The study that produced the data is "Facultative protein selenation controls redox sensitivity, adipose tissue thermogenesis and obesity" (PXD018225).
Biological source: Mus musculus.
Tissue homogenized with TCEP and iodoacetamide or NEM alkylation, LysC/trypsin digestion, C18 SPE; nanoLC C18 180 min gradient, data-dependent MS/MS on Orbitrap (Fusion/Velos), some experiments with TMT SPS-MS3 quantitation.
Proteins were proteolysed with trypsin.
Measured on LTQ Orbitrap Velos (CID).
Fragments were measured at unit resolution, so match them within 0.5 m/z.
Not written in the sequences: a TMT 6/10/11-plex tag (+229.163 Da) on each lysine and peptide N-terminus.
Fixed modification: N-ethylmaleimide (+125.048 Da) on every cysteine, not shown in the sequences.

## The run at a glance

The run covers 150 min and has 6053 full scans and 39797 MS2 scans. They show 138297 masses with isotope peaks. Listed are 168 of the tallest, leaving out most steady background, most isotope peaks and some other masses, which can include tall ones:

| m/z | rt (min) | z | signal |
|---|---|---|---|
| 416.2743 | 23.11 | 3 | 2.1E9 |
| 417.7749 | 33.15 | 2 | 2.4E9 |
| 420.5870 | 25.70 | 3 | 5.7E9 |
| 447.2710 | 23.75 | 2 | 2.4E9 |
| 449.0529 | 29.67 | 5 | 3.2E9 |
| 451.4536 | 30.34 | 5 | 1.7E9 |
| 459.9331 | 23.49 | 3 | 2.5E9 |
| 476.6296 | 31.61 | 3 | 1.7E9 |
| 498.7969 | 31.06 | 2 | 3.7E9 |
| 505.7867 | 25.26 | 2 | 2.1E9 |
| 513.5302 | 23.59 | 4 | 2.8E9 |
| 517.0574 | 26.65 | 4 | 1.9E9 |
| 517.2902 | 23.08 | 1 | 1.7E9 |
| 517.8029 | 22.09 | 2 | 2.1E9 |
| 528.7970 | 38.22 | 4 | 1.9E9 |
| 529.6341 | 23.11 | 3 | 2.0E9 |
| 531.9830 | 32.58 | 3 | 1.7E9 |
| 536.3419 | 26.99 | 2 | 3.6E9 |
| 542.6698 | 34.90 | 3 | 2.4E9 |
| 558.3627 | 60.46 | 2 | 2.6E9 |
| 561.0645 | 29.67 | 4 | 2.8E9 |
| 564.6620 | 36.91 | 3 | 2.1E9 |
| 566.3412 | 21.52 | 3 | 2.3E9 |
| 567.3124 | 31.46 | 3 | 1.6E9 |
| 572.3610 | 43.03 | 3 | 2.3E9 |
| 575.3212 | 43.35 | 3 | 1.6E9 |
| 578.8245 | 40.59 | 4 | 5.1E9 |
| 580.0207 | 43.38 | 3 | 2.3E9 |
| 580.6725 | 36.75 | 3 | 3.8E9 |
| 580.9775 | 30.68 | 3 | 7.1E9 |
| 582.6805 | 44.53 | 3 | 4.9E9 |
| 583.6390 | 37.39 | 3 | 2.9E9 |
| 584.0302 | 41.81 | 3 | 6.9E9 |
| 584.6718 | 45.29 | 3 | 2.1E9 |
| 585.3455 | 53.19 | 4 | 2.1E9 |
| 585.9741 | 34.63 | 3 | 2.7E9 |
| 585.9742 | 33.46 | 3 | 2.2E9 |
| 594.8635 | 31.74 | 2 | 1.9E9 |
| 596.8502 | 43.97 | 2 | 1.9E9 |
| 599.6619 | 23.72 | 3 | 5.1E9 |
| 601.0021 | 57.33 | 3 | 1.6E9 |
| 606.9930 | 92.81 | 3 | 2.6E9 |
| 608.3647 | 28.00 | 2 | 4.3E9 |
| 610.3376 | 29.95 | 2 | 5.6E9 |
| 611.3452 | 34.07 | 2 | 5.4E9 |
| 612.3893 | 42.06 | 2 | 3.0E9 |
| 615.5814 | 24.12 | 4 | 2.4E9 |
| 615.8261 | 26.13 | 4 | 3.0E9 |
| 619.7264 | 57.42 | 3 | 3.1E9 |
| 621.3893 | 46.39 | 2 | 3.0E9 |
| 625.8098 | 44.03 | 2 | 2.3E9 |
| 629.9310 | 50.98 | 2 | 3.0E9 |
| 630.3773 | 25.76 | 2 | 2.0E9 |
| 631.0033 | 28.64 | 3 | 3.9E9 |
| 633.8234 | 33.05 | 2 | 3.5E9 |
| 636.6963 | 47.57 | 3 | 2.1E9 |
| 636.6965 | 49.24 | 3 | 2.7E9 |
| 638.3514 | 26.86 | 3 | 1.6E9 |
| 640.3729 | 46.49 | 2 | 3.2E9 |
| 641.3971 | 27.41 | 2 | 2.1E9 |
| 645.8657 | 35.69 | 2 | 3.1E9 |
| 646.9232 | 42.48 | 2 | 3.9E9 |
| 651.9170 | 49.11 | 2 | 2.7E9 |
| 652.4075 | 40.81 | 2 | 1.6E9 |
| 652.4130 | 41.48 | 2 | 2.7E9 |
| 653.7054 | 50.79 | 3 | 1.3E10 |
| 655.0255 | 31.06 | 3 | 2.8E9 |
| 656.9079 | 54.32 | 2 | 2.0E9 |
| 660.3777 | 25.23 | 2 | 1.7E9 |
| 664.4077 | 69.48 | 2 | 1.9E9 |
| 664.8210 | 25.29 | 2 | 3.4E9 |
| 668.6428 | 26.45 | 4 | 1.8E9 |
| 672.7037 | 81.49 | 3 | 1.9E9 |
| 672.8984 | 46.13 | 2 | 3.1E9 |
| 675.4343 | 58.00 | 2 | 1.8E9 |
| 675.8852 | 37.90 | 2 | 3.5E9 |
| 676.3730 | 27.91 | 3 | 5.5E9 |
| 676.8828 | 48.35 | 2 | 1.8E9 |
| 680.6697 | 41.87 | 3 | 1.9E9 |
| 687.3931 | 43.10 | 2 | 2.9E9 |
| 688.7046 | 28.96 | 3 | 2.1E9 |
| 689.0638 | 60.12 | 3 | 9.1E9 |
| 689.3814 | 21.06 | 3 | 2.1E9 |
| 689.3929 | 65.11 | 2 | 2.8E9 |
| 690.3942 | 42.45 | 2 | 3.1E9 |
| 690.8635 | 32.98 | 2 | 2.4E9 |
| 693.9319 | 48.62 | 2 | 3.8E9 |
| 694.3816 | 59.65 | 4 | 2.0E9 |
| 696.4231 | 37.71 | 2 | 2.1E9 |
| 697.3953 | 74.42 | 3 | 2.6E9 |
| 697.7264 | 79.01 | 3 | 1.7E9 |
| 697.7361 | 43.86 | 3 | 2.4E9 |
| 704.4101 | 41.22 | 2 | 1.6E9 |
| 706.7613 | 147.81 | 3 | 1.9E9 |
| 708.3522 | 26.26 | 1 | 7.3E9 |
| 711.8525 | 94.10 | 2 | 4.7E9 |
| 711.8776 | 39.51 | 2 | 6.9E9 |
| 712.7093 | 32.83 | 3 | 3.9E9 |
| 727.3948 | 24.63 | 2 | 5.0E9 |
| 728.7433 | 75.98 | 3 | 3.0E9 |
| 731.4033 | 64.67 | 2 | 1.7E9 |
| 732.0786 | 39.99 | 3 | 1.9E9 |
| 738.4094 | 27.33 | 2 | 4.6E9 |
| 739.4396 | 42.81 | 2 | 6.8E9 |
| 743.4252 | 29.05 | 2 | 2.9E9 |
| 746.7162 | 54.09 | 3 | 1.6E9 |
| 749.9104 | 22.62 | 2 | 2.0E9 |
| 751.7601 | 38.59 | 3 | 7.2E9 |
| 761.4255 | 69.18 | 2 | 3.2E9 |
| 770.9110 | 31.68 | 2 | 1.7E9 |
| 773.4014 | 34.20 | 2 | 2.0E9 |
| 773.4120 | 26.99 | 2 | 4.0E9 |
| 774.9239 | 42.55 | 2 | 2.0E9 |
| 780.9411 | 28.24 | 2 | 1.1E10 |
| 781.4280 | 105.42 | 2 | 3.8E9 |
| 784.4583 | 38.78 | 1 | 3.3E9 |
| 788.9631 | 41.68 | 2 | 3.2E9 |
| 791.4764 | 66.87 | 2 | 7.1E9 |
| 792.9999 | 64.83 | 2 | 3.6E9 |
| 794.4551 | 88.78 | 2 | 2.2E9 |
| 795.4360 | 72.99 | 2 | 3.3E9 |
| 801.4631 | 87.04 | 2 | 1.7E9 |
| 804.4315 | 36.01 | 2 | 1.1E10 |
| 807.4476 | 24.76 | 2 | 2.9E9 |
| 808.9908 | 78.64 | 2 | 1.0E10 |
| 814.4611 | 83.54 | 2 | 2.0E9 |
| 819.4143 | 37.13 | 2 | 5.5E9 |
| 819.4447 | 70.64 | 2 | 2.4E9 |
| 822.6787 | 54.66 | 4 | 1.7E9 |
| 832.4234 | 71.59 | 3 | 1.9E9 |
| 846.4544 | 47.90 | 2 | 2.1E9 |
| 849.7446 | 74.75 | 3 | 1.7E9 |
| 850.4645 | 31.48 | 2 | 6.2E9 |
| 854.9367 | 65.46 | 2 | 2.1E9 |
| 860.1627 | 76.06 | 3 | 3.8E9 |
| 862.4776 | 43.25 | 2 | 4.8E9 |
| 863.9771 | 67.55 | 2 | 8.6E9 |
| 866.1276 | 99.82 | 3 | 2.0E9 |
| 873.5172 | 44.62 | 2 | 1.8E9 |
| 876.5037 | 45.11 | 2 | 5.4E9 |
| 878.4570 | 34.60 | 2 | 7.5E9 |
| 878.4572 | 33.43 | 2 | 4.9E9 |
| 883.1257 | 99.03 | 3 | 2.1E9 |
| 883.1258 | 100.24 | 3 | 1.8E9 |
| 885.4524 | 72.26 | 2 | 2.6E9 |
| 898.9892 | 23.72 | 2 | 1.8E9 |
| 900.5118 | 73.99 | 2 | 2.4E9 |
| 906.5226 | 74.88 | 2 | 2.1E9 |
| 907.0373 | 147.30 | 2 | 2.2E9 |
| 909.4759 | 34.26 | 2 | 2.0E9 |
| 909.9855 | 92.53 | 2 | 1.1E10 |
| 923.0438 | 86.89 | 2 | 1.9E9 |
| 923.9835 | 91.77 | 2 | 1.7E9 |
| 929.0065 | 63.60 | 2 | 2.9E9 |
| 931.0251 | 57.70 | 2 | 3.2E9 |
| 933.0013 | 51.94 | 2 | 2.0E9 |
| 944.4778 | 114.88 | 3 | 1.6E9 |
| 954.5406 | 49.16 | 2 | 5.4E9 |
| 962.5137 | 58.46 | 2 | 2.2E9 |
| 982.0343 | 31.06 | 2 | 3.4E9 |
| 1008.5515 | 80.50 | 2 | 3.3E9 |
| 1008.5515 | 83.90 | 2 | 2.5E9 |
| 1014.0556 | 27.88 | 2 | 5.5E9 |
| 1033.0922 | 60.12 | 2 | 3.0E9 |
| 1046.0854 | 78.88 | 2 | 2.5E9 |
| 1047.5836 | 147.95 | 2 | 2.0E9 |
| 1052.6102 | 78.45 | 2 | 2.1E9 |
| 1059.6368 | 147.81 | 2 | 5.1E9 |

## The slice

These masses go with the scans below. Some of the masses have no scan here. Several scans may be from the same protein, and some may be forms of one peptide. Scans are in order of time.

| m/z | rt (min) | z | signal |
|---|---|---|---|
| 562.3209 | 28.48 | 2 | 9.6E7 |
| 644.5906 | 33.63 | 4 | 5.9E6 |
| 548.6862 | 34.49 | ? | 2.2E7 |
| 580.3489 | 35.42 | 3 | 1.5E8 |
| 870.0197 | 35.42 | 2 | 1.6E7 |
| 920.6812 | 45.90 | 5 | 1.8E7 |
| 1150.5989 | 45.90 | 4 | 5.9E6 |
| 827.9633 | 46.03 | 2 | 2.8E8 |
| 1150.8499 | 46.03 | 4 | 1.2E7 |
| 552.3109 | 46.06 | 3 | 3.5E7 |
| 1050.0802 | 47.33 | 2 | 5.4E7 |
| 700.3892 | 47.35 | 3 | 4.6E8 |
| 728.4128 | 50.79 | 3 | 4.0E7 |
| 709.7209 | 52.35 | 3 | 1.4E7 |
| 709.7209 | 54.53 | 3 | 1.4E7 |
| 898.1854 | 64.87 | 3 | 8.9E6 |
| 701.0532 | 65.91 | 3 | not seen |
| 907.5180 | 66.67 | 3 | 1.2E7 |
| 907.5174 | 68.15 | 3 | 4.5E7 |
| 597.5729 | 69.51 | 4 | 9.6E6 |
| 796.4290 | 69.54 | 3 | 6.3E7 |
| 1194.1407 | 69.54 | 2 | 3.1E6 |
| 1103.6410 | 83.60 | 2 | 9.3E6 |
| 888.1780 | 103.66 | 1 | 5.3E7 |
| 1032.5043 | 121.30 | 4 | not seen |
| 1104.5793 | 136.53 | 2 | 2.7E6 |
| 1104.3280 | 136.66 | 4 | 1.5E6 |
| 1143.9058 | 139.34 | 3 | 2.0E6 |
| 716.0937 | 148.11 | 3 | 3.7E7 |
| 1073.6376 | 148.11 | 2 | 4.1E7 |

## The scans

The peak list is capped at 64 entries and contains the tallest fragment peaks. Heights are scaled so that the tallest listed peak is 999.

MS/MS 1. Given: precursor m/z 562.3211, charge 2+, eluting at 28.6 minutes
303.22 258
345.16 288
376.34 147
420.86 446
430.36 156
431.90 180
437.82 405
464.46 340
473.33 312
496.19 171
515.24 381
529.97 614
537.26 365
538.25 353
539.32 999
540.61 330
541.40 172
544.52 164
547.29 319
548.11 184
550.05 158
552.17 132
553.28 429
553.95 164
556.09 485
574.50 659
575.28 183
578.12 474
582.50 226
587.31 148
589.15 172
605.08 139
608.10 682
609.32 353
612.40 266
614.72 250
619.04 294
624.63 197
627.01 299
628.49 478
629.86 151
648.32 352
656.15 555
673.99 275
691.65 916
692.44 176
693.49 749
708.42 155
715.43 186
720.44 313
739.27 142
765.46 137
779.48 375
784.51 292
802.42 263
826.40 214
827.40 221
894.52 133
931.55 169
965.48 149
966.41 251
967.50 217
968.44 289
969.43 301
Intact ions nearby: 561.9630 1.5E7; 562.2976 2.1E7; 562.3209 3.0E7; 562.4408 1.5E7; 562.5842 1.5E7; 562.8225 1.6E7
Sequence: DAVLSSFR (confidence 0.99)
Protein: Sialoadhesin (Siglec1, Q62230)
Interpreted peaks: b1 (345.16), y4 (496.19), b3 (515.24), precursor-18^2 (553.28), y5 (609.32), b4 (628.49), y6 (708.42), b5 (715.43), y7 (779.48), b6-18 (784.51), b6 (802.42), b7-18 (931.55)

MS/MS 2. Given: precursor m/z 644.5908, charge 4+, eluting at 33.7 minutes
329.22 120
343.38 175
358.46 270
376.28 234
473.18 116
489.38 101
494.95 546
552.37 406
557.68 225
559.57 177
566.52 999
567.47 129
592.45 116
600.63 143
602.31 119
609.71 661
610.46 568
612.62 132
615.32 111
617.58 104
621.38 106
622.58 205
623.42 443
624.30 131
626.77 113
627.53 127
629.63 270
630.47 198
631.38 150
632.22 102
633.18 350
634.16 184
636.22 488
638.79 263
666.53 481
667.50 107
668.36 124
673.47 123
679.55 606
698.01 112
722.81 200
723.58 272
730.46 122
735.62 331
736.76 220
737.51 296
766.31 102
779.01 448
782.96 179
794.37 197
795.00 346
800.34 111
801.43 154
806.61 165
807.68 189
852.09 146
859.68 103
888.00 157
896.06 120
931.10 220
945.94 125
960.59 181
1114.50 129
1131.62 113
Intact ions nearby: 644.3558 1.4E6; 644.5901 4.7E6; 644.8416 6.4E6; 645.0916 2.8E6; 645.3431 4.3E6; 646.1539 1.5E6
Sequence: RAVETSDDDLIPFGDRPTVSR (confidence 0.99)
Protein: Roquin-1 (Rc3h1, Q4VGL6)
Interpreted peaks: y6^2 or a1 (358.46), b7^2 (494.95), b8^2 (552.37), y10^2 (566.52), b9^2 (609.71), b10^2 (666.53), y12^2 (679.55), b11^2 (722.81), y14^2 (794.37), y15^2 (852.09), b15^2 (931.10), y17^2 (945.94), y10 (1131.62)

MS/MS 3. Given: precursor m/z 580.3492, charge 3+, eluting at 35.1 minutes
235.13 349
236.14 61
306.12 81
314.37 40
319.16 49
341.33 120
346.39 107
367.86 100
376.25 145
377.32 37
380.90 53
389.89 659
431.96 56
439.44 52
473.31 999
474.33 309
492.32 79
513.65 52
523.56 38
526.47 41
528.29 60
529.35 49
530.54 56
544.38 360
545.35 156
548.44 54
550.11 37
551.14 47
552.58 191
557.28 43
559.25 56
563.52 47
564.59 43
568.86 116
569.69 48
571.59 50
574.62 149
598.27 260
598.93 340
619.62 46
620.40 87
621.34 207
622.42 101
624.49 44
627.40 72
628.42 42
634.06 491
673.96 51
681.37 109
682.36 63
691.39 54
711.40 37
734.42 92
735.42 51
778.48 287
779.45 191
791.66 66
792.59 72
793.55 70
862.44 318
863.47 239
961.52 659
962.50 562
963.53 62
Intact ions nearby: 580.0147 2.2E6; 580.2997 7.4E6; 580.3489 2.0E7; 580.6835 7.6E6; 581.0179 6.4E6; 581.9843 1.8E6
Sequence: EVYLQVPHAPK (confidence 0.99)
Protein: Sialoadhesin (Siglec1, Q62230)
Interpreted peaks: y4^2 (341.33), y1 (376.25), y1 13C (377.32), y5^2 (389.89), y6^2 (439.44), y2 (473.31), y2 13C (474.33), y3 (544.38), y3 13C (545.35), precursor-18^3 (574.62), b8^2 (598.27), b3 (621.34), b3 13C (622.42), b9^2 (634.06), y4 (681.37), b4 (734.42), b4 13C (735.42), y5 (778.48), b5 (862.44), b6 (961.52)

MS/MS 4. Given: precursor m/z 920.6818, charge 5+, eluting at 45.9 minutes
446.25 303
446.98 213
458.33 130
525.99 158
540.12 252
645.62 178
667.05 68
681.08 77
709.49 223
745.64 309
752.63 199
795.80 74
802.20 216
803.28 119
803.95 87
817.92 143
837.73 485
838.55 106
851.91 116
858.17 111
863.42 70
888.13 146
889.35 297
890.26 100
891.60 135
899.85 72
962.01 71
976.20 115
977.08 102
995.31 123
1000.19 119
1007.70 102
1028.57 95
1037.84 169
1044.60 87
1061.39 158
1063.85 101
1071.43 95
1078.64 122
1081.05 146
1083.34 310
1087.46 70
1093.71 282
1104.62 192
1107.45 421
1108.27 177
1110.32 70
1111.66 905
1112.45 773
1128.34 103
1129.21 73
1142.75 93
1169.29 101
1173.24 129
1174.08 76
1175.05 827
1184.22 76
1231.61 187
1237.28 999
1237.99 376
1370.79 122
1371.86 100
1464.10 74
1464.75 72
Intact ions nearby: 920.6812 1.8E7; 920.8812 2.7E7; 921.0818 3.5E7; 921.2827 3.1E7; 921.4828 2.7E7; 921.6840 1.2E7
Sequence: EAQKYPNAELAWCQEEHKNQGYYDYVKPR (confidence 0.99)
Protein: 2-oxoglutarate dehydrogenase complex component E1 (Ogdh, Q60597)
Interpreted peaks: y5^2 (446.25), b4^2 (458.33), b7^2 (645.62), y8^2 (667.05), b8^2 (681.08), b9^2 (745.64), y14^3 (752.63), y15^3 (795.80), b10^2 (802.20), b11^2 (837.73), y5 (891.60), y12^2 (995.31), y19^3 (1000.19), y20^3 (1037.84), b13^2 (1044.60), y13^2 (1063.85), b5 (1078.64), y14^2 (1128.34), b15^2 (1173.24), y24^3 (1175.05), b16^2 (1237.99), y17^2 (1370.79), y18^2 (1464.10)

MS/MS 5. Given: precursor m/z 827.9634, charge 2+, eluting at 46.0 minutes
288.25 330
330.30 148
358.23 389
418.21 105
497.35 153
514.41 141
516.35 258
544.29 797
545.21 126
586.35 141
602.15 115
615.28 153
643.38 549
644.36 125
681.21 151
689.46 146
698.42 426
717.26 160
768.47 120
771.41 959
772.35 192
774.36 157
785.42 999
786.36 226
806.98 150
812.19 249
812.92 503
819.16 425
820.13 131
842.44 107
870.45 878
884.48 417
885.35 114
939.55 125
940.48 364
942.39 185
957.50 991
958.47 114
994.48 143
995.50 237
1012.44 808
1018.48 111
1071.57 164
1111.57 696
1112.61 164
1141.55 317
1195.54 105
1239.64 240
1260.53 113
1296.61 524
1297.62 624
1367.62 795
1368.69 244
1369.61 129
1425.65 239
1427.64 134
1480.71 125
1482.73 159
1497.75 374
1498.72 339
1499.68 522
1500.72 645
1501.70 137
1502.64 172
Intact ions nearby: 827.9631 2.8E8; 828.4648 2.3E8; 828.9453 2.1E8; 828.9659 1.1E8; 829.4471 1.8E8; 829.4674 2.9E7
Sequence: GAWVQVSPSPELR (confidence 0.99)
Protein: Sialoadhesin (Siglec1, Q62230)
Interpreted peaks: y2 (288.25), a2 (330.30), b2 (358.23), y4 (514.41), a3 (516.35), b3 (544.29), b3 13C (545.21), a4 (615.28), b4 (643.38), b4 13C (644.36), y6 (698.42), b5 (771.41), b5 13C (772.35), y7 (785.42), y7 13C (786.36), precursor-18^2 (819.16), a6 (842.44), b6 (870.45), y8 (884.48), y8 13C (885.35), b7-18 (939.55), b7-17 (940.48), b7 (957.50), b7 13C (958.47), y9-18 (994.48), y9-17 (995.50), y9 (1012.44), y10 (1111.57), y10 13C (1112.61), b9 (1141.55), y11 (1297.62), b11 (1367.62), y12 (1368.69), y12 13C (1369.61), b12 (1480.71)

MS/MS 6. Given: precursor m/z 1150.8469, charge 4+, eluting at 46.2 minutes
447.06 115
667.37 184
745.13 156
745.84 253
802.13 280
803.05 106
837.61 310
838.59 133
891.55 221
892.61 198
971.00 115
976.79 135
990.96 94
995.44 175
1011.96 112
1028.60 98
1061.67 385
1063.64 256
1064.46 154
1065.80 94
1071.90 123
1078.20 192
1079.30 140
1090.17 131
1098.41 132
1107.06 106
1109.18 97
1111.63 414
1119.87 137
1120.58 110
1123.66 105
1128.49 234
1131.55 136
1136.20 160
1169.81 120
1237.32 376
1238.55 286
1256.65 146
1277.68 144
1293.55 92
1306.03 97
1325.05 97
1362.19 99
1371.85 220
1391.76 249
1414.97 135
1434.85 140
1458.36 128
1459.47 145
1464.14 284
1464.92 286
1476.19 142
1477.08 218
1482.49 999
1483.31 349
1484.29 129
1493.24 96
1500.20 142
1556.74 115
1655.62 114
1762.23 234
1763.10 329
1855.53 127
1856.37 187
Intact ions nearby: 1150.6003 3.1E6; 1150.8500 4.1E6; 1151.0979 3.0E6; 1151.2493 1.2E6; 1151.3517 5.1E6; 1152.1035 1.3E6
Sequence: EAQKYPN(deam)AELAWCQEEHKNQGYYDYVKPR (confidence 0.25); or EAQKYPNAELAWCQEEHKNQ(deam)GYYDYVKPR (confidence 0.15); or EAQKYPNAELAWCQEEHKNQGYYDYVKPR as its M+1 isotope (confidence 0.15); or EAQKYPNAELAWCQEEHKN(deam)QGYYDYVKPR (confidence 0.15)
Protein: 2-oxoglutarate dehydrogenase complex component E1 (Ogdh, Q60597), if the peptide is right
Interpreted peaks, assuming the first: b9^2 (745.84), y5 (891.55), b5-17 (1061.67), y13^2 (1063.64), b14^2 (1109.18), y14^2 (1128.49), y7 (1169.81), b24^3 (1237.32), y16^2 (1256.65), y28^3 (1414.97), y18^2 (1464.14), b28^3 or b18-18^2 (1476.19), y24^2 (1762.23), b24^2 (1855.53)

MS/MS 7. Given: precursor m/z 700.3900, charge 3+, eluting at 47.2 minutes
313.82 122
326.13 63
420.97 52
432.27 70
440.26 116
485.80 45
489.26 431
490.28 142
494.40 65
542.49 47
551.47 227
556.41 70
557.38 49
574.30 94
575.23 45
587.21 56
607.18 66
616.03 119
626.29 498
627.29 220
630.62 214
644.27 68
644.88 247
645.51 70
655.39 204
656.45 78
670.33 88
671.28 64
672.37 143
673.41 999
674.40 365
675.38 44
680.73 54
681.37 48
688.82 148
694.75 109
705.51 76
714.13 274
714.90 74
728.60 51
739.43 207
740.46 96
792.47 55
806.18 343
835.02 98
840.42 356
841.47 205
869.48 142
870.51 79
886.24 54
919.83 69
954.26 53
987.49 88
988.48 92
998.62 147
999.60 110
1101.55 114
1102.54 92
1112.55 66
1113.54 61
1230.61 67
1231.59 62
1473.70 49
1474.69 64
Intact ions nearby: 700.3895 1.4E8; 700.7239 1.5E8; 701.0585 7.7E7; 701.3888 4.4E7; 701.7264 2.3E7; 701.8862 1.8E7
Sequence: VASSVPVENFTIHGGLSR (confidence 0.99)
Protein: 2-oxoglutarate dehydrogenase complex component E1 (Ogdh, Q60597)
Interpreted peaks: y6^2 (313.82), y4 (432.27), y5 (489.26), y5 13C (490.28), y9^2 (494.40), y10^2 (551.47), b4 (574.30), b4 13C (575.23), y11^2 (616.03), y6 (626.29), y6 13C (627.29), b10^2 (630.62), b5-18 (655.39), b5-18 13C (656.45), b5 (673.41), b5 13C (674.40), precursor-18^3 (694.75), y13^2 (714.13), y7 (739.43), y7 13C (740.46), b13^2 (806.18), y8 (840.42), y8 13C (841.47), b7 (869.48), b7 13C (870.51), y9 (987.49), b8 (998.62), b8 13C (999.60), y10 (1101.55), y10 13C (1102.54), b9 (1112.55), y11 (1230.61), y11 13C (1231.59), b12 (1473.70)

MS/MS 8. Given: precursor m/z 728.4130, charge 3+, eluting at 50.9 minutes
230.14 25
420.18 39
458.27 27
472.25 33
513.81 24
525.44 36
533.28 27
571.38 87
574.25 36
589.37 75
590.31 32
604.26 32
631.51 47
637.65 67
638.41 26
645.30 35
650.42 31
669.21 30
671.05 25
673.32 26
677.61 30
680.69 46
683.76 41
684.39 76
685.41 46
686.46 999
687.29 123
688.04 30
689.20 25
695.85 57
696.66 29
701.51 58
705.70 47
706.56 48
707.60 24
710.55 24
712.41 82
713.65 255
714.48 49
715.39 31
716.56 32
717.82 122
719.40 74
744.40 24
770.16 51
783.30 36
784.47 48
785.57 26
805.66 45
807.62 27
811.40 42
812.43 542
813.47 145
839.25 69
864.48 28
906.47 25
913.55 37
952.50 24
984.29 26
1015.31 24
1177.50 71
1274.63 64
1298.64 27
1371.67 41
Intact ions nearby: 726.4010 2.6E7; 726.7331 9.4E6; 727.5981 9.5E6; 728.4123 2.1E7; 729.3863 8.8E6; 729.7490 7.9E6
Sequence: DLLLQPPPQLGHAGAEAAR (confidence 0.99)
Protein: Interferon regulatory factor 2-binding protein 2 (Irf2bp2, E9Q1P8)
Interpreted peaks: y9^2 (420.18), b2 (458.27), b3 (571.38), y6 (574.25), y12^2 (589.37), y7 (645.30), b4 (684.39), y14^2 (686.46), b11^2 (701.51), a5 (784.47), b5 (812.43), b5 13C (813.47), y10 (952.50), y12 (1177.50), y13 (1274.63), y14 (1371.67)

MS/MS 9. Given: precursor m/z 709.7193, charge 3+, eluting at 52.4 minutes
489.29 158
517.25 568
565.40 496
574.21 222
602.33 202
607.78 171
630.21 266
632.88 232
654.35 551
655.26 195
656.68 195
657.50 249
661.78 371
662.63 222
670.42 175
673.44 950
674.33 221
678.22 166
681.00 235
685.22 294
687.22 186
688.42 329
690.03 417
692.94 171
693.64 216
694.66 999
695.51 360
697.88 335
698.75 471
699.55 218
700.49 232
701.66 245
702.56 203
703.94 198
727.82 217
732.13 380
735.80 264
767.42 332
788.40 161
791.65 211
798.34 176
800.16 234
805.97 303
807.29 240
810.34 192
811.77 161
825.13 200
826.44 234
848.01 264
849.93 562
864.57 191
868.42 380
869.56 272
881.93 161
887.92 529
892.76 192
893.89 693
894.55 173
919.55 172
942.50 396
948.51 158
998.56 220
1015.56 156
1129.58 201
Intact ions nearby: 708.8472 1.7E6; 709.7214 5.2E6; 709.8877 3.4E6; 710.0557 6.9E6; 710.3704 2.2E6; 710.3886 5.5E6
Compared with scan 7, the neutral mass is about 27.99 Da heavier. The peaks in common include that scan's b5, b8 and b13^2. Shifted by that mass: scan 7's y5 to 517.25, y6 to 654.35, y7 to 767.42, y8 to 868.42, y9 to 1015.56.
Sequence: VASSVPVENFTIHGGLS(fo)R (confidence 0.85)
Protein: 2-oxoglutarate dehydrogenase complex component E1 (Ogdh, Q60597)
Interpreted peaks: y5 (517.25), y10^2 (565.40), y6 (654.35), y6 13C (655.26), b5 (673.44), b5 13C (674.33), b11^2 (681.00), precursor-18^3 (703.94), y13^2 (727.82), y7 (767.42), b13^2 (805.97), y16^2 (864.57), y8 (868.42), b16^2 (919.55), b8 (998.56), y9 (1015.56), y10 (1129.58)

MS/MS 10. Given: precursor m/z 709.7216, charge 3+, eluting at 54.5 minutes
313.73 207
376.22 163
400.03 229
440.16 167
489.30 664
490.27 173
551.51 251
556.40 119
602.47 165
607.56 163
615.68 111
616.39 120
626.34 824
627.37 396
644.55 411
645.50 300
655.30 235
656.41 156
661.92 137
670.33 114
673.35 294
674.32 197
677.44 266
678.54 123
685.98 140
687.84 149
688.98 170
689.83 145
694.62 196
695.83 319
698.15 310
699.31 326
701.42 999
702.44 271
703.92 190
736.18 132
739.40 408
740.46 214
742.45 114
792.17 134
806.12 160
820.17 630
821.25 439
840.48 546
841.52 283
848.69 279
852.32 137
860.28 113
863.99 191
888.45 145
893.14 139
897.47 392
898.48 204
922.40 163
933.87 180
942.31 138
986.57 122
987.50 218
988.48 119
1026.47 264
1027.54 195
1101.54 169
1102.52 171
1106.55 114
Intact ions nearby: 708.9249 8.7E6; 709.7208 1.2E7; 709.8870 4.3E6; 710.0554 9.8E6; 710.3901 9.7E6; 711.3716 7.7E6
Sequence: VASS(fo)VPVENFTIHGGLSR (confidence 0.40); or VAS(fo)SVPVENFTIHGGLSR (confidence 0.30)
The fragments leave the site open.
Protein: 2-oxoglutarate dehydrogenase complex component E1 (Ogdh, Q60597), if the peptide is right
Interpreted peaks, assuming the first: y6^2 (313.73), y5 (489.30), y5 13C (490.27), y10^2 (551.51), y6 (626.34), y6 13C (627.37), b10^2 (644.55), a5 (673.35), b11-18^2 (685.98), b5 (701.42), b5 13C (702.44), precursor-18^3 (703.92), y7 (739.40), y7 13C (740.46), b13^2 (820.17), y8 (840.48), y8 13C (841.52), b14^2 (848.69), b7 (897.47), b7 13C (898.48), y9 (987.50), y9 13C (988.48), b8 (1026.47), b8 13C (1027.54), y10 (1101.54)

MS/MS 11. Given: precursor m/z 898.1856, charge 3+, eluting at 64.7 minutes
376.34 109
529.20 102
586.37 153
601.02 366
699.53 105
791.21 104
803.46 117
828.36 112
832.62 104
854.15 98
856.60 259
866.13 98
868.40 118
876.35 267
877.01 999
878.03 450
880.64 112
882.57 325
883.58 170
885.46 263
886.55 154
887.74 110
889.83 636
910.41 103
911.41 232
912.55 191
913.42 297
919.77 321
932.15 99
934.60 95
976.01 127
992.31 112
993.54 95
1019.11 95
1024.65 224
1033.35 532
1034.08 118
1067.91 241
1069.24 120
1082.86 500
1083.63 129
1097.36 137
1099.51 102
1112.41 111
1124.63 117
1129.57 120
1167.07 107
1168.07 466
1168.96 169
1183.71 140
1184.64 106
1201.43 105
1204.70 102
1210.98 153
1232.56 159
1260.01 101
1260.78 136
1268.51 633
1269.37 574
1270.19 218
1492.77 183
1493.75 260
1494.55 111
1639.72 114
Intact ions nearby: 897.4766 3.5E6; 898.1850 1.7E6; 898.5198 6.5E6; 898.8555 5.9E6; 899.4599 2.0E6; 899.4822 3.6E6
Sequence: ESLSGQAAARPLVATVGLNVPASVR (confidence 0.99)
Protein: Cytochrome b-c1 complex subunit Rieske, mitochondrial (Uqcrfs1, Q9CR68)
Interpreted peaks: y5 (529.20), b10^2 (601.02), b14^2 (791.21), a6 (803.46), b15-18^2 (832.62), b7-17 (885.46), b7-17 13C (886.55), b17^2 (919.77), b18^2 (976.01), b19^2 (1033.35), y22^2 (1067.91), b20^2 (1082.86), y11 (1112.41), y23^2 (1124.63), y24^2 (1168.07), y12 (1183.71), y12 13C (1184.64), b24^2 (1260.01), y15 (1492.77)

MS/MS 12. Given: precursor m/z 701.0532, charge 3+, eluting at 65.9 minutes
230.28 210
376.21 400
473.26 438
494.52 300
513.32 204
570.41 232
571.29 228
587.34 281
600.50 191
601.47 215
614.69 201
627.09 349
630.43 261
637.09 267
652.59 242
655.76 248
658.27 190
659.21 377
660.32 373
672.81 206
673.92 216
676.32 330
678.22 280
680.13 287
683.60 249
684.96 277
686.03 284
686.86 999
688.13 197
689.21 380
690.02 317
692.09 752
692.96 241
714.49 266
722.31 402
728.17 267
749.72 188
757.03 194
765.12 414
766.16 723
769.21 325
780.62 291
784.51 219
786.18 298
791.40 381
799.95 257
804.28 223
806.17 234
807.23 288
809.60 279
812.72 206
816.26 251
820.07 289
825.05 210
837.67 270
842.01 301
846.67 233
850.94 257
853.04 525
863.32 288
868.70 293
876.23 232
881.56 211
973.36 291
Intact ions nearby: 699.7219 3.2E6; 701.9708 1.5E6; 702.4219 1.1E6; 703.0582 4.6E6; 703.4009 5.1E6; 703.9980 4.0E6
Sequence: no confident match

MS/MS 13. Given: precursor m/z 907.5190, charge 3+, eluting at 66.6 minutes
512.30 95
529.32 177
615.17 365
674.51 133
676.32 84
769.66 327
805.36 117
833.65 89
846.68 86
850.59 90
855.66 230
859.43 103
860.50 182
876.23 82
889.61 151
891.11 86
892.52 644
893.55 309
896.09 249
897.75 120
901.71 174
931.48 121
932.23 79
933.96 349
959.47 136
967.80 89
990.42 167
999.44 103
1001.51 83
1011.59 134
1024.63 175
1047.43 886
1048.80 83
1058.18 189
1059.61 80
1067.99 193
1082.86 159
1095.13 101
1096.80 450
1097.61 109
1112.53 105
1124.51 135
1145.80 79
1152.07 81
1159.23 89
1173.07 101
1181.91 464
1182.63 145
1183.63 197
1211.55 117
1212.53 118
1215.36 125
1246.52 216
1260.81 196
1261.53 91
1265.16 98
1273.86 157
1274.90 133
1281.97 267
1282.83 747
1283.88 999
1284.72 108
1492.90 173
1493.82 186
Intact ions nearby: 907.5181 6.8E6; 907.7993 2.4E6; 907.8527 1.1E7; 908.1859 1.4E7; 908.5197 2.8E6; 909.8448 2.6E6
Relative to scan 11, this peptide measures about 28.00 Da heavier. The peaks in common include scan 11's y5, y11, y12, y15, y22^2 and y23^2. Shifted by that mass, divided by the ion's charge: that scan's b10^2 to 615.17, b14^2 to 805.36, b17^2 to 933.96, b18^2 to 990.42, b19^2 to 1047.43.
Sequence: ES(fo)LSGQAAARPLVATVGLNVPASVR (confidence 0.60); or ESLS(fo)GQAAARPLVATVGLNVPASVR (confidence 0.25)
The fragments leave the site open.
Protein: Cytochrome b-c1 complex subunit Rieske, mitochondrial (Uqcrfs1, Q9CR68)
Interpreted peaks, assuming the first: y5-17 (512.30), y5 (529.32), b10^2 (615.17), b4 (674.51), b13^2 (769.66), b14^2 (805.36), b15-18^2 (846.68), y8 or b15^2 (855.66), b6 (859.43), y17^2 (860.50), y18^2 or b16-18^2 (896.09), precursor-18^3 (901.71), y19^2 (931.48), b17^2 (933.96), b18^2 (990.42), b8 (1001.51), y10 (1011.59), b19^2 (1047.43), y22^2 (1067.99), b20^2 (1096.80), y11 (1112.53), y23^2 (1124.51), y24^2 (1181.91), y12 (1183.63), b10-17 (1211.55), b23-18^2 (1215.36), b24^2 (1273.86), y13 (1282.83), y15 (1492.90), y15 13C (1493.82)

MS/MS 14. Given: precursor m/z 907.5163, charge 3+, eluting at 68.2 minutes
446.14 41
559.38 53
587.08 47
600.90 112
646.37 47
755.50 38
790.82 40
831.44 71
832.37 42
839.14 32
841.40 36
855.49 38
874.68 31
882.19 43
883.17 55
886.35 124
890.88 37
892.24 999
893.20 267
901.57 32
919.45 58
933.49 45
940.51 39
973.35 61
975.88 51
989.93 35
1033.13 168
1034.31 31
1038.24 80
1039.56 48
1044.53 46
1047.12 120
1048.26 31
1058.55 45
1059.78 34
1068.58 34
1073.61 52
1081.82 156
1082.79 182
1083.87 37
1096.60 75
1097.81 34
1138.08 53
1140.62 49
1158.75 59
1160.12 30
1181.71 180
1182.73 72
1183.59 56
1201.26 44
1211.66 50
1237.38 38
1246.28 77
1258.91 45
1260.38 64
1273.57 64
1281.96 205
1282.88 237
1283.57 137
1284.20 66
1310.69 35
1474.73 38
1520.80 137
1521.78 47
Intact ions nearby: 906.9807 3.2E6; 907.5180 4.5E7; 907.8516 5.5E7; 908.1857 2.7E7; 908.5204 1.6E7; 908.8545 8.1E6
Against scan 11, the neutral mass is about 27.99 Da heavier. The peaks in common include that scan's b10^2, b17^2, b19^2 and b20^2. Shifted by that mass, divided by the ion's charge: that scan's y11 to 1140.62, y12 to 1211.66, y15 to 1520.80, y22^2 to 1081.82, y24^2 to 1181.71.
Sequence: ESLSGQAAARPLVATVGLNVPAS(fo)VR (confidence 0.75)
Protein: Cytochrome b-c1 complex subunit Rieske, mitochondrial (Uqcrfs1, Q9CR68), if the peptide is right
Interpreted peaks: b2 (446.14), b3 (559.38), b10^2 (600.90), b4 (646.37), b13^2 (755.50), b6 (831.44), b6 13C (832.37), y16^2 (839.14), b15^2 (841.40), y17^2 (874.68), b17^2 (919.45), y9 (940.51), b8 (973.35), b19^2 (1033.13), y21^2 (1038.24), y10 (1039.56), b9 (1044.53), y22^2 (1081.82), b20^2 (1082.79), y23^2 (1138.08), y11 (1140.62), y24^2 (1181.71), y12 (1211.66), y13 (1310.69), y15 (1520.80), y15 13C (1521.78)

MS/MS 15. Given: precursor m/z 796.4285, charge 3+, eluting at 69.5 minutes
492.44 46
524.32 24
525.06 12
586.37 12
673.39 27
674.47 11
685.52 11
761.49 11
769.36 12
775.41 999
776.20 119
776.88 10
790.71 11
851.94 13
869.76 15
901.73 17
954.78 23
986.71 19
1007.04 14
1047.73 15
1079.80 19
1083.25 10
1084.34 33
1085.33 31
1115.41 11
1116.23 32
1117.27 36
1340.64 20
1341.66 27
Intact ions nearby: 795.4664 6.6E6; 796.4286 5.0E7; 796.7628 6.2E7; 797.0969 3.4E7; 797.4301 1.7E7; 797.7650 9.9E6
Sequence: WGLVCAGLADM(ox)ARPAEK (confidence 0.90)
Protein: Mitochondrial pyruvate carrier 2 (Mpc2, Q9D023)
Interpreted peaks: y12^3 (492.44), y7^2 (524.32), y4 (673.39), y4 13C (674.47), b10 (1340.64)

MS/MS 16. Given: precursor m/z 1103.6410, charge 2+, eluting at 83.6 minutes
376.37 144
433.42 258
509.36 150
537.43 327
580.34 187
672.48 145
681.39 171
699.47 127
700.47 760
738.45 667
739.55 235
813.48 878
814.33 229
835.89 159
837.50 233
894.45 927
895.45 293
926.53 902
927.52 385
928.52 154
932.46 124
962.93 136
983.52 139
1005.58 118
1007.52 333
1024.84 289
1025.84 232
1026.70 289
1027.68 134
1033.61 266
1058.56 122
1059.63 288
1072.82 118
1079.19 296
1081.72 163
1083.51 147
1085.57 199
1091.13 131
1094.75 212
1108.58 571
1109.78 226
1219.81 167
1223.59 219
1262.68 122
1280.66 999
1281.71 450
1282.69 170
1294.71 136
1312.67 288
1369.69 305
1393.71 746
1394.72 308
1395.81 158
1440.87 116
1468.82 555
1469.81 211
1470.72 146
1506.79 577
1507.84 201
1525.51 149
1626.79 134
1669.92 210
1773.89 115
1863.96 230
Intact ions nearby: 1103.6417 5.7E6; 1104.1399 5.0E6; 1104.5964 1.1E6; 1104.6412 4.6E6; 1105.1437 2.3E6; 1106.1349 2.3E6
Sequence: IGHYILGDTLGVGTFGK (confidence 0.99)
Protein: 5'-AMP-activated protein kinase catalytic subunit alpha-1 (Prkaa1, Q5EG47)
Interpreted peaks: y1 (376.37), a3 (509.36), b3 (537.43), y3 (580.34), y4 (681.39), b4 (700.47), y5 (738.45), y5 13C (739.55), b5 (813.48), b5 13C (814.33), y14^2 (835.89), y6 (837.50), y7 (894.45), y7 13C (895.45), b6 (926.53), b6 13C (927.52), y16^2 (932.46), b7 (983.52), y8 (1007.52), precursor-18^2 (1094.75), y9 (1108.58), y10 (1223.59), y11-18 (1262.68), y11 (1280.66), y11 13C (1281.71), b10-18 (1294.71), b10 (1312.67), b11 (1369.69), y12 (1393.71), y12 13C (1394.72), b12 (1468.82), b12 13C (1469.81), y13 (1506.79), b14 (1626.79), y14 (1669.92), b15 (1773.89), y16 (1863.96)

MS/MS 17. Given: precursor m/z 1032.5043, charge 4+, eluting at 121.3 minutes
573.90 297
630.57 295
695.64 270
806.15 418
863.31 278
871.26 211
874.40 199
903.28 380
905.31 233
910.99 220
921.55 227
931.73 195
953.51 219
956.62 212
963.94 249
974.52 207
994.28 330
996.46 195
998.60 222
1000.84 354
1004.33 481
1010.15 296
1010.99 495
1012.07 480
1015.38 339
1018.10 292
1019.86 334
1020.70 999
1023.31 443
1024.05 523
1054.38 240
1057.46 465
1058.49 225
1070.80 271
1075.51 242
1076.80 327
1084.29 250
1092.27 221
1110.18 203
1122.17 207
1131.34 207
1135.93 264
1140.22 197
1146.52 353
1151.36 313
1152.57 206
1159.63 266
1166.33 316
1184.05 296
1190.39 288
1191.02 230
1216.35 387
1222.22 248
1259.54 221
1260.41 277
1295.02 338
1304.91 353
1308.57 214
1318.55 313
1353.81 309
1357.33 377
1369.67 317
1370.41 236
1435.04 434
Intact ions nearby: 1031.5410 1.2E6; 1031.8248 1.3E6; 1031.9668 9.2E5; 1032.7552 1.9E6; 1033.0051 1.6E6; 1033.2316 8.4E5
Sequence: NIGNAGFNEIMECCLPSEDPVKPNPGSDMIAR (confidence 0.90)
Protein: Arf-GAP with SH3 domain, ANK repeat and PH domain-containing protein 2 (Asap2, Q7SIG6)
Interpreted peaks: y13^2 (806.15), b7 (903.28), y17^2 (1019.86), y10 (1057.46), y10 13C (1058.49), y18^2 (1076.80), b9 (1146.52), y19^2 (1191.02), b10 (1259.54), y20^2 (1304.91), b21^2 (1357.33), y22^2 (1435.04)

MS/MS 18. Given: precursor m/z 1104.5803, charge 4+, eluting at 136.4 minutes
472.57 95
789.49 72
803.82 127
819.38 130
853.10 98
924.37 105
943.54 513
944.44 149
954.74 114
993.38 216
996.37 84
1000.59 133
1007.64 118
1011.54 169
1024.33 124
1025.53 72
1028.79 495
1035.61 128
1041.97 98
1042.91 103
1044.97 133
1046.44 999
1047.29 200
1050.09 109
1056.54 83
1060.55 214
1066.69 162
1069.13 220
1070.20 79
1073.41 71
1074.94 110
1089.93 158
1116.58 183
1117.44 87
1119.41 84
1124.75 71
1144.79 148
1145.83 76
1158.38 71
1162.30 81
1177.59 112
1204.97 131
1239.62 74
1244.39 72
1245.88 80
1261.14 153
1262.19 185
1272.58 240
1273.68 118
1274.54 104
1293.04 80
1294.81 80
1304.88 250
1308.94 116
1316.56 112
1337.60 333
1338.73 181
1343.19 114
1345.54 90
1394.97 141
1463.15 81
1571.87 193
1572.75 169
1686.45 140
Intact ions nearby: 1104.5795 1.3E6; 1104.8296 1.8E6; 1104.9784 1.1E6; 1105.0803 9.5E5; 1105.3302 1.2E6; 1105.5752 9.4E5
Sequence: LGPGEEKPWAIGTLLDTNGLYDEDVCTPDNLQK as its M+1 isotope (confidence 0.80); or LGPGEEKPWAIGTLLDTN(deam)GLYDEDVCTPDNLQK (confidence 0.05)
Deamidation and a 13C precursor both add about 1 Da.
Protein: Sphingomyelin phosphodiesterase 3 (Smpd3, Q9JJY3)
Interpreted peaks, assuming the first: y6^2 (472.57), y6 (943.54), y6 13C (944.44), b14^2 (954.74), y16^2 (1089.93), b17^2 (1119.41), b19^2 (1204.97), b20^2 (1261.14), y8 (1272.58), y8 13C (1273.68), b21^2 (1343.19), b25^2 (1571.87)

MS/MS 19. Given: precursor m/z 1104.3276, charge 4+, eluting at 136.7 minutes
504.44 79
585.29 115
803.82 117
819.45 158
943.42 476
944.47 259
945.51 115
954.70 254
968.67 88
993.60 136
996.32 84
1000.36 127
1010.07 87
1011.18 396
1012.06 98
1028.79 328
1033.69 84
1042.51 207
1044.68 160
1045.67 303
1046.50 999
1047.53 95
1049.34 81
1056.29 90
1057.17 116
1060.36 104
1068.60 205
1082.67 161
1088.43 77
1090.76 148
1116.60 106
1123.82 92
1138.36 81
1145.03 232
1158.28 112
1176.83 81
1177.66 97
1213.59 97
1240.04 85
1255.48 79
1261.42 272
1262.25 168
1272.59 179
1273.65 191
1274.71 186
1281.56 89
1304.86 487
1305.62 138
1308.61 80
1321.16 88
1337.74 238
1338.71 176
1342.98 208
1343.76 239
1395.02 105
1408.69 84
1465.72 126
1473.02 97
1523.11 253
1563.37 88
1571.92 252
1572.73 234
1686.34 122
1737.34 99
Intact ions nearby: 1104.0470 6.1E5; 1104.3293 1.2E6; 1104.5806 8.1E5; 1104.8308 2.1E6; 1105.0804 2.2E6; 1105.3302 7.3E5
Sequence: LGPGEEKPWAIGTLLDTNGLYDEDVCTPDNLQK (confidence 0.90)
Protein: Sphingomyelin phosphodiesterase 3 (Smpd3, Q9JJY3)
Interpreted peaks: y2 (504.44), b7^2 (585.29), y6 (943.42), y6 13C (944.47), b14^2 (954.70), b15^2 (1011.18), y7 (1044.68), b16^2 (1068.60), y8-17 (1255.48), b20^2 (1261.42), y8 (1272.59), b21^2 (1342.98), b25^2 (1571.92), b26^2 (1686.34)

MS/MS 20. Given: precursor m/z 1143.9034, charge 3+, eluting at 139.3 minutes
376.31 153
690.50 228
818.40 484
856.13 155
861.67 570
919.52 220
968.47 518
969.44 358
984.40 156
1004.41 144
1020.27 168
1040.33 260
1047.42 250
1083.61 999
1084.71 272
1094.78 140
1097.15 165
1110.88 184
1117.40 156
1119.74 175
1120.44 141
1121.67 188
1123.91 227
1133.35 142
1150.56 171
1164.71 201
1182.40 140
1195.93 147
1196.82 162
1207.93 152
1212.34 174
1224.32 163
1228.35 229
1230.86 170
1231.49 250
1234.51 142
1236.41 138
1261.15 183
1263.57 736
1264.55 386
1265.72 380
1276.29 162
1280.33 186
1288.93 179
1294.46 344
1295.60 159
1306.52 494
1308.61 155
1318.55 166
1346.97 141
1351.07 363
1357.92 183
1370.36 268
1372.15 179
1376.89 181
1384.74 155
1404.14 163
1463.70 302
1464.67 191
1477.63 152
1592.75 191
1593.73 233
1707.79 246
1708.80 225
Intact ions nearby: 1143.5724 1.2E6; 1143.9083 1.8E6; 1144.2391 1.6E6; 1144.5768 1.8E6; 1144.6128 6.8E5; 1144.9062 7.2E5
Sequence: SFVQNYPVVSIEDPFDQDDWGAWQK as its M+1 isotope (confidence 0.80)
Protein: Alpha-enolase (Eno1, P17182), if the peptide is right
Interpreted peaks: y1 (376.31), y3 (690.50), y5 (818.40), y12^2 (861.67), b6 (968.47), b6 13C (969.44), y6 (1004.41), y15^2 (1040.33), b7-18 (1047.42), y16^2 (1083.61), y7 (1119.74), y17^2 (1133.35), b8 (1164.71), y18^2 (1182.40), y19^2 (1231.49), y8 (1234.51), b9 (1263.57), b9 13C (1264.55), b20^2 (1306.52), b22^2 (1370.36), b11 (1463.70), b11 13C (1464.67), y10 (1477.63), b12 (1592.75), b12 13C (1593.73), b13 (1707.79), b13 13C (1708.80)

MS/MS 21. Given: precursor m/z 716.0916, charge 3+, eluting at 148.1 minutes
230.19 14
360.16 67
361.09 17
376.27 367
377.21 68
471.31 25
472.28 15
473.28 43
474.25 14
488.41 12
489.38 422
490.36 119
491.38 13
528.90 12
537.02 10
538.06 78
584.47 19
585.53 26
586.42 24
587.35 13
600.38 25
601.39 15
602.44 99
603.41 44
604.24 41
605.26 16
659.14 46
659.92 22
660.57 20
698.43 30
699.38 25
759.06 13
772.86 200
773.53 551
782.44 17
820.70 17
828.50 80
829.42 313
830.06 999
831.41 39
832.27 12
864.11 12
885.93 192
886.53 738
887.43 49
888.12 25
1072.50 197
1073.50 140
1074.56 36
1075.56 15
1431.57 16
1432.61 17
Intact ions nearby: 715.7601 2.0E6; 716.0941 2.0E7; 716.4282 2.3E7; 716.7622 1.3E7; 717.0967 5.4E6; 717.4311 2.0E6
Sequence: IEQLS(fo)PFPFDLLLK (confidence 0.85)
Protein: 2-oxoglutarate dehydrogenase complex component E1 (Ogdh, Q60597)
Interpreted peaks: y1 (376.27), y1 13C (377.21), y2-18 (471.31), y2 (489.38), y2 13C (490.36), y7^2 (538.06), b3 (600.38), y3 (602.44), y3 13C (603.41), b9^2 (659.14), y4-17 (698.43), b11^2 (772.86), b5 (828.50), b12^2 (829.42), b13^2 (885.93), b7 (1072.50), b7 13C (1073.50)

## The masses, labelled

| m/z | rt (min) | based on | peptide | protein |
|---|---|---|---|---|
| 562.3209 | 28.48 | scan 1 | DAVLSSFR | Siglec1 |
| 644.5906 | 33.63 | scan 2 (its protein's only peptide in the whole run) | RAVETSDDDLIPFGDRPTVSR | Rc3h1 (rests on one peptide) |
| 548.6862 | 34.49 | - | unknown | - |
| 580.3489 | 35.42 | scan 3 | EVYLQVPHAPK | Siglec1 |
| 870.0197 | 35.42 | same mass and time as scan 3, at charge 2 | EVYLQVPHAPK | Siglec1 |
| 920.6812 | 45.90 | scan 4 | EAQKYPNAELAWCQEEHKNQGYYDYVKPR | Ogdh |
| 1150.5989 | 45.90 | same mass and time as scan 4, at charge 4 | EAQKYPNAELAWCQEEHKNQGYYDYVKPR | Ogdh |
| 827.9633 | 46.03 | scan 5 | GAWVQVSPSPELR | Siglec1 |
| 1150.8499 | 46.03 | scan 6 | EAQKYPN(deam)AELAWCQEEHKNQGYYDYVKPR (only a guess) | Ogdh, if the peptide is right |
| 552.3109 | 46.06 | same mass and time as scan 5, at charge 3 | GAWVQVSPSPELR | Siglec1 |
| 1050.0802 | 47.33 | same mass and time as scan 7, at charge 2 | VASSVPVENFTIHGGLSR | Ogdh |
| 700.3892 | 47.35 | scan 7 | VASSVPVENFTIHGGLSR | Ogdh |
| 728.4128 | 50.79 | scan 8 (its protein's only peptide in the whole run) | DLLLQPPPQLGHAGAEAAR | Irf2bp2 (rests on one peptide) |
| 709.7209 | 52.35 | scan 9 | VASSVPVENFTIHGGLS(fo)R | Ogdh |
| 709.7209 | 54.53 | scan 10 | VASS(fo)VPVENFTIHGGLSR (only a guess) | Ogdh, if the peptide is right |
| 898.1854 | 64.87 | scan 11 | ESLSGQAAARPLVATVGLNVPASVR | Uqcrfs1 |
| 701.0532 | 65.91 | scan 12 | unknown | - |
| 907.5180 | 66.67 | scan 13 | ES(fo)LSGQAAARPLVATVGLNVPASVR (site uncertain) | Uqcrfs1 |
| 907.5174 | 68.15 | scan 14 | ESLSGQAAARPLVATVGLNVPAS(fo)VR (uncertain) | Uqcrfs1, if the peptide is right |
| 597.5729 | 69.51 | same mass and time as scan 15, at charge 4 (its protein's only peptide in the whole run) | WGLVCAGLADM(ox)ARPAEK | Mpc2 (rests on one peptide) |
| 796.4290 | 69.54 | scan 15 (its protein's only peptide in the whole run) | WGLVCAGLADM(ox)ARPAEK | Mpc2 (rests on one peptide) |
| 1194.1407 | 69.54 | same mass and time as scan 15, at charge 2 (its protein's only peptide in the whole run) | WGLVCAGLADM(ox)ARPAEK | Mpc2 (rests on one peptide) |
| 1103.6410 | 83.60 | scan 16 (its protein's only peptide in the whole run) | IGHYILGDTLGVGTFGK | Prkaa1 (rests on one peptide) |
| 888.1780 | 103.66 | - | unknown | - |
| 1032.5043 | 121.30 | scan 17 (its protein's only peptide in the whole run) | NIGNAGFNEIMECCLPSEDPVKPNPGSDMIAR | Asap2 (rests on one peptide) |
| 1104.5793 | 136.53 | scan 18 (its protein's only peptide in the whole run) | LGPGEEKPWAIGTLLDTNGLYDEDVCTPDNLQK as its M+1 isotope (uncertain) | Smpd3 (rests on one peptide) |
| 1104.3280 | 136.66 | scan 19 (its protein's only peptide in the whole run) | LGPGEEKPWAIGTLLDTNGLYDEDVCTPDNLQK | Smpd3 (rests on one peptide) |
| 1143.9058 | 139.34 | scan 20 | SFVQNYPVVSIEDPFDQDDWGAWQK as its M+1 isotope (uncertain) | Eno1, if the peptide is right |
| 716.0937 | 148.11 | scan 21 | IEQLS(fo)PFPFDLLLK | Ogdh |
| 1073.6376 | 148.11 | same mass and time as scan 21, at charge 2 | IEQLS(fo)PFPFDLLLK | Ogdh |

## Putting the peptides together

- Scans 1, 3 and 5: 3 peptides of Sialoadhesin (Siglec1, Q62230). These scans cover residues 230-240, 891-903 and 1344-1351 of its 1695 residues.
- Scans 4, 7, 9 and 21: 3 peptides of 2-oxoglutarate dehydrogenase complex component E1 (Ogdh, Q60597). These scans cover residues 620-637 and 930-972 of its 1023 residues. Scans 6 and 10 may belong here too.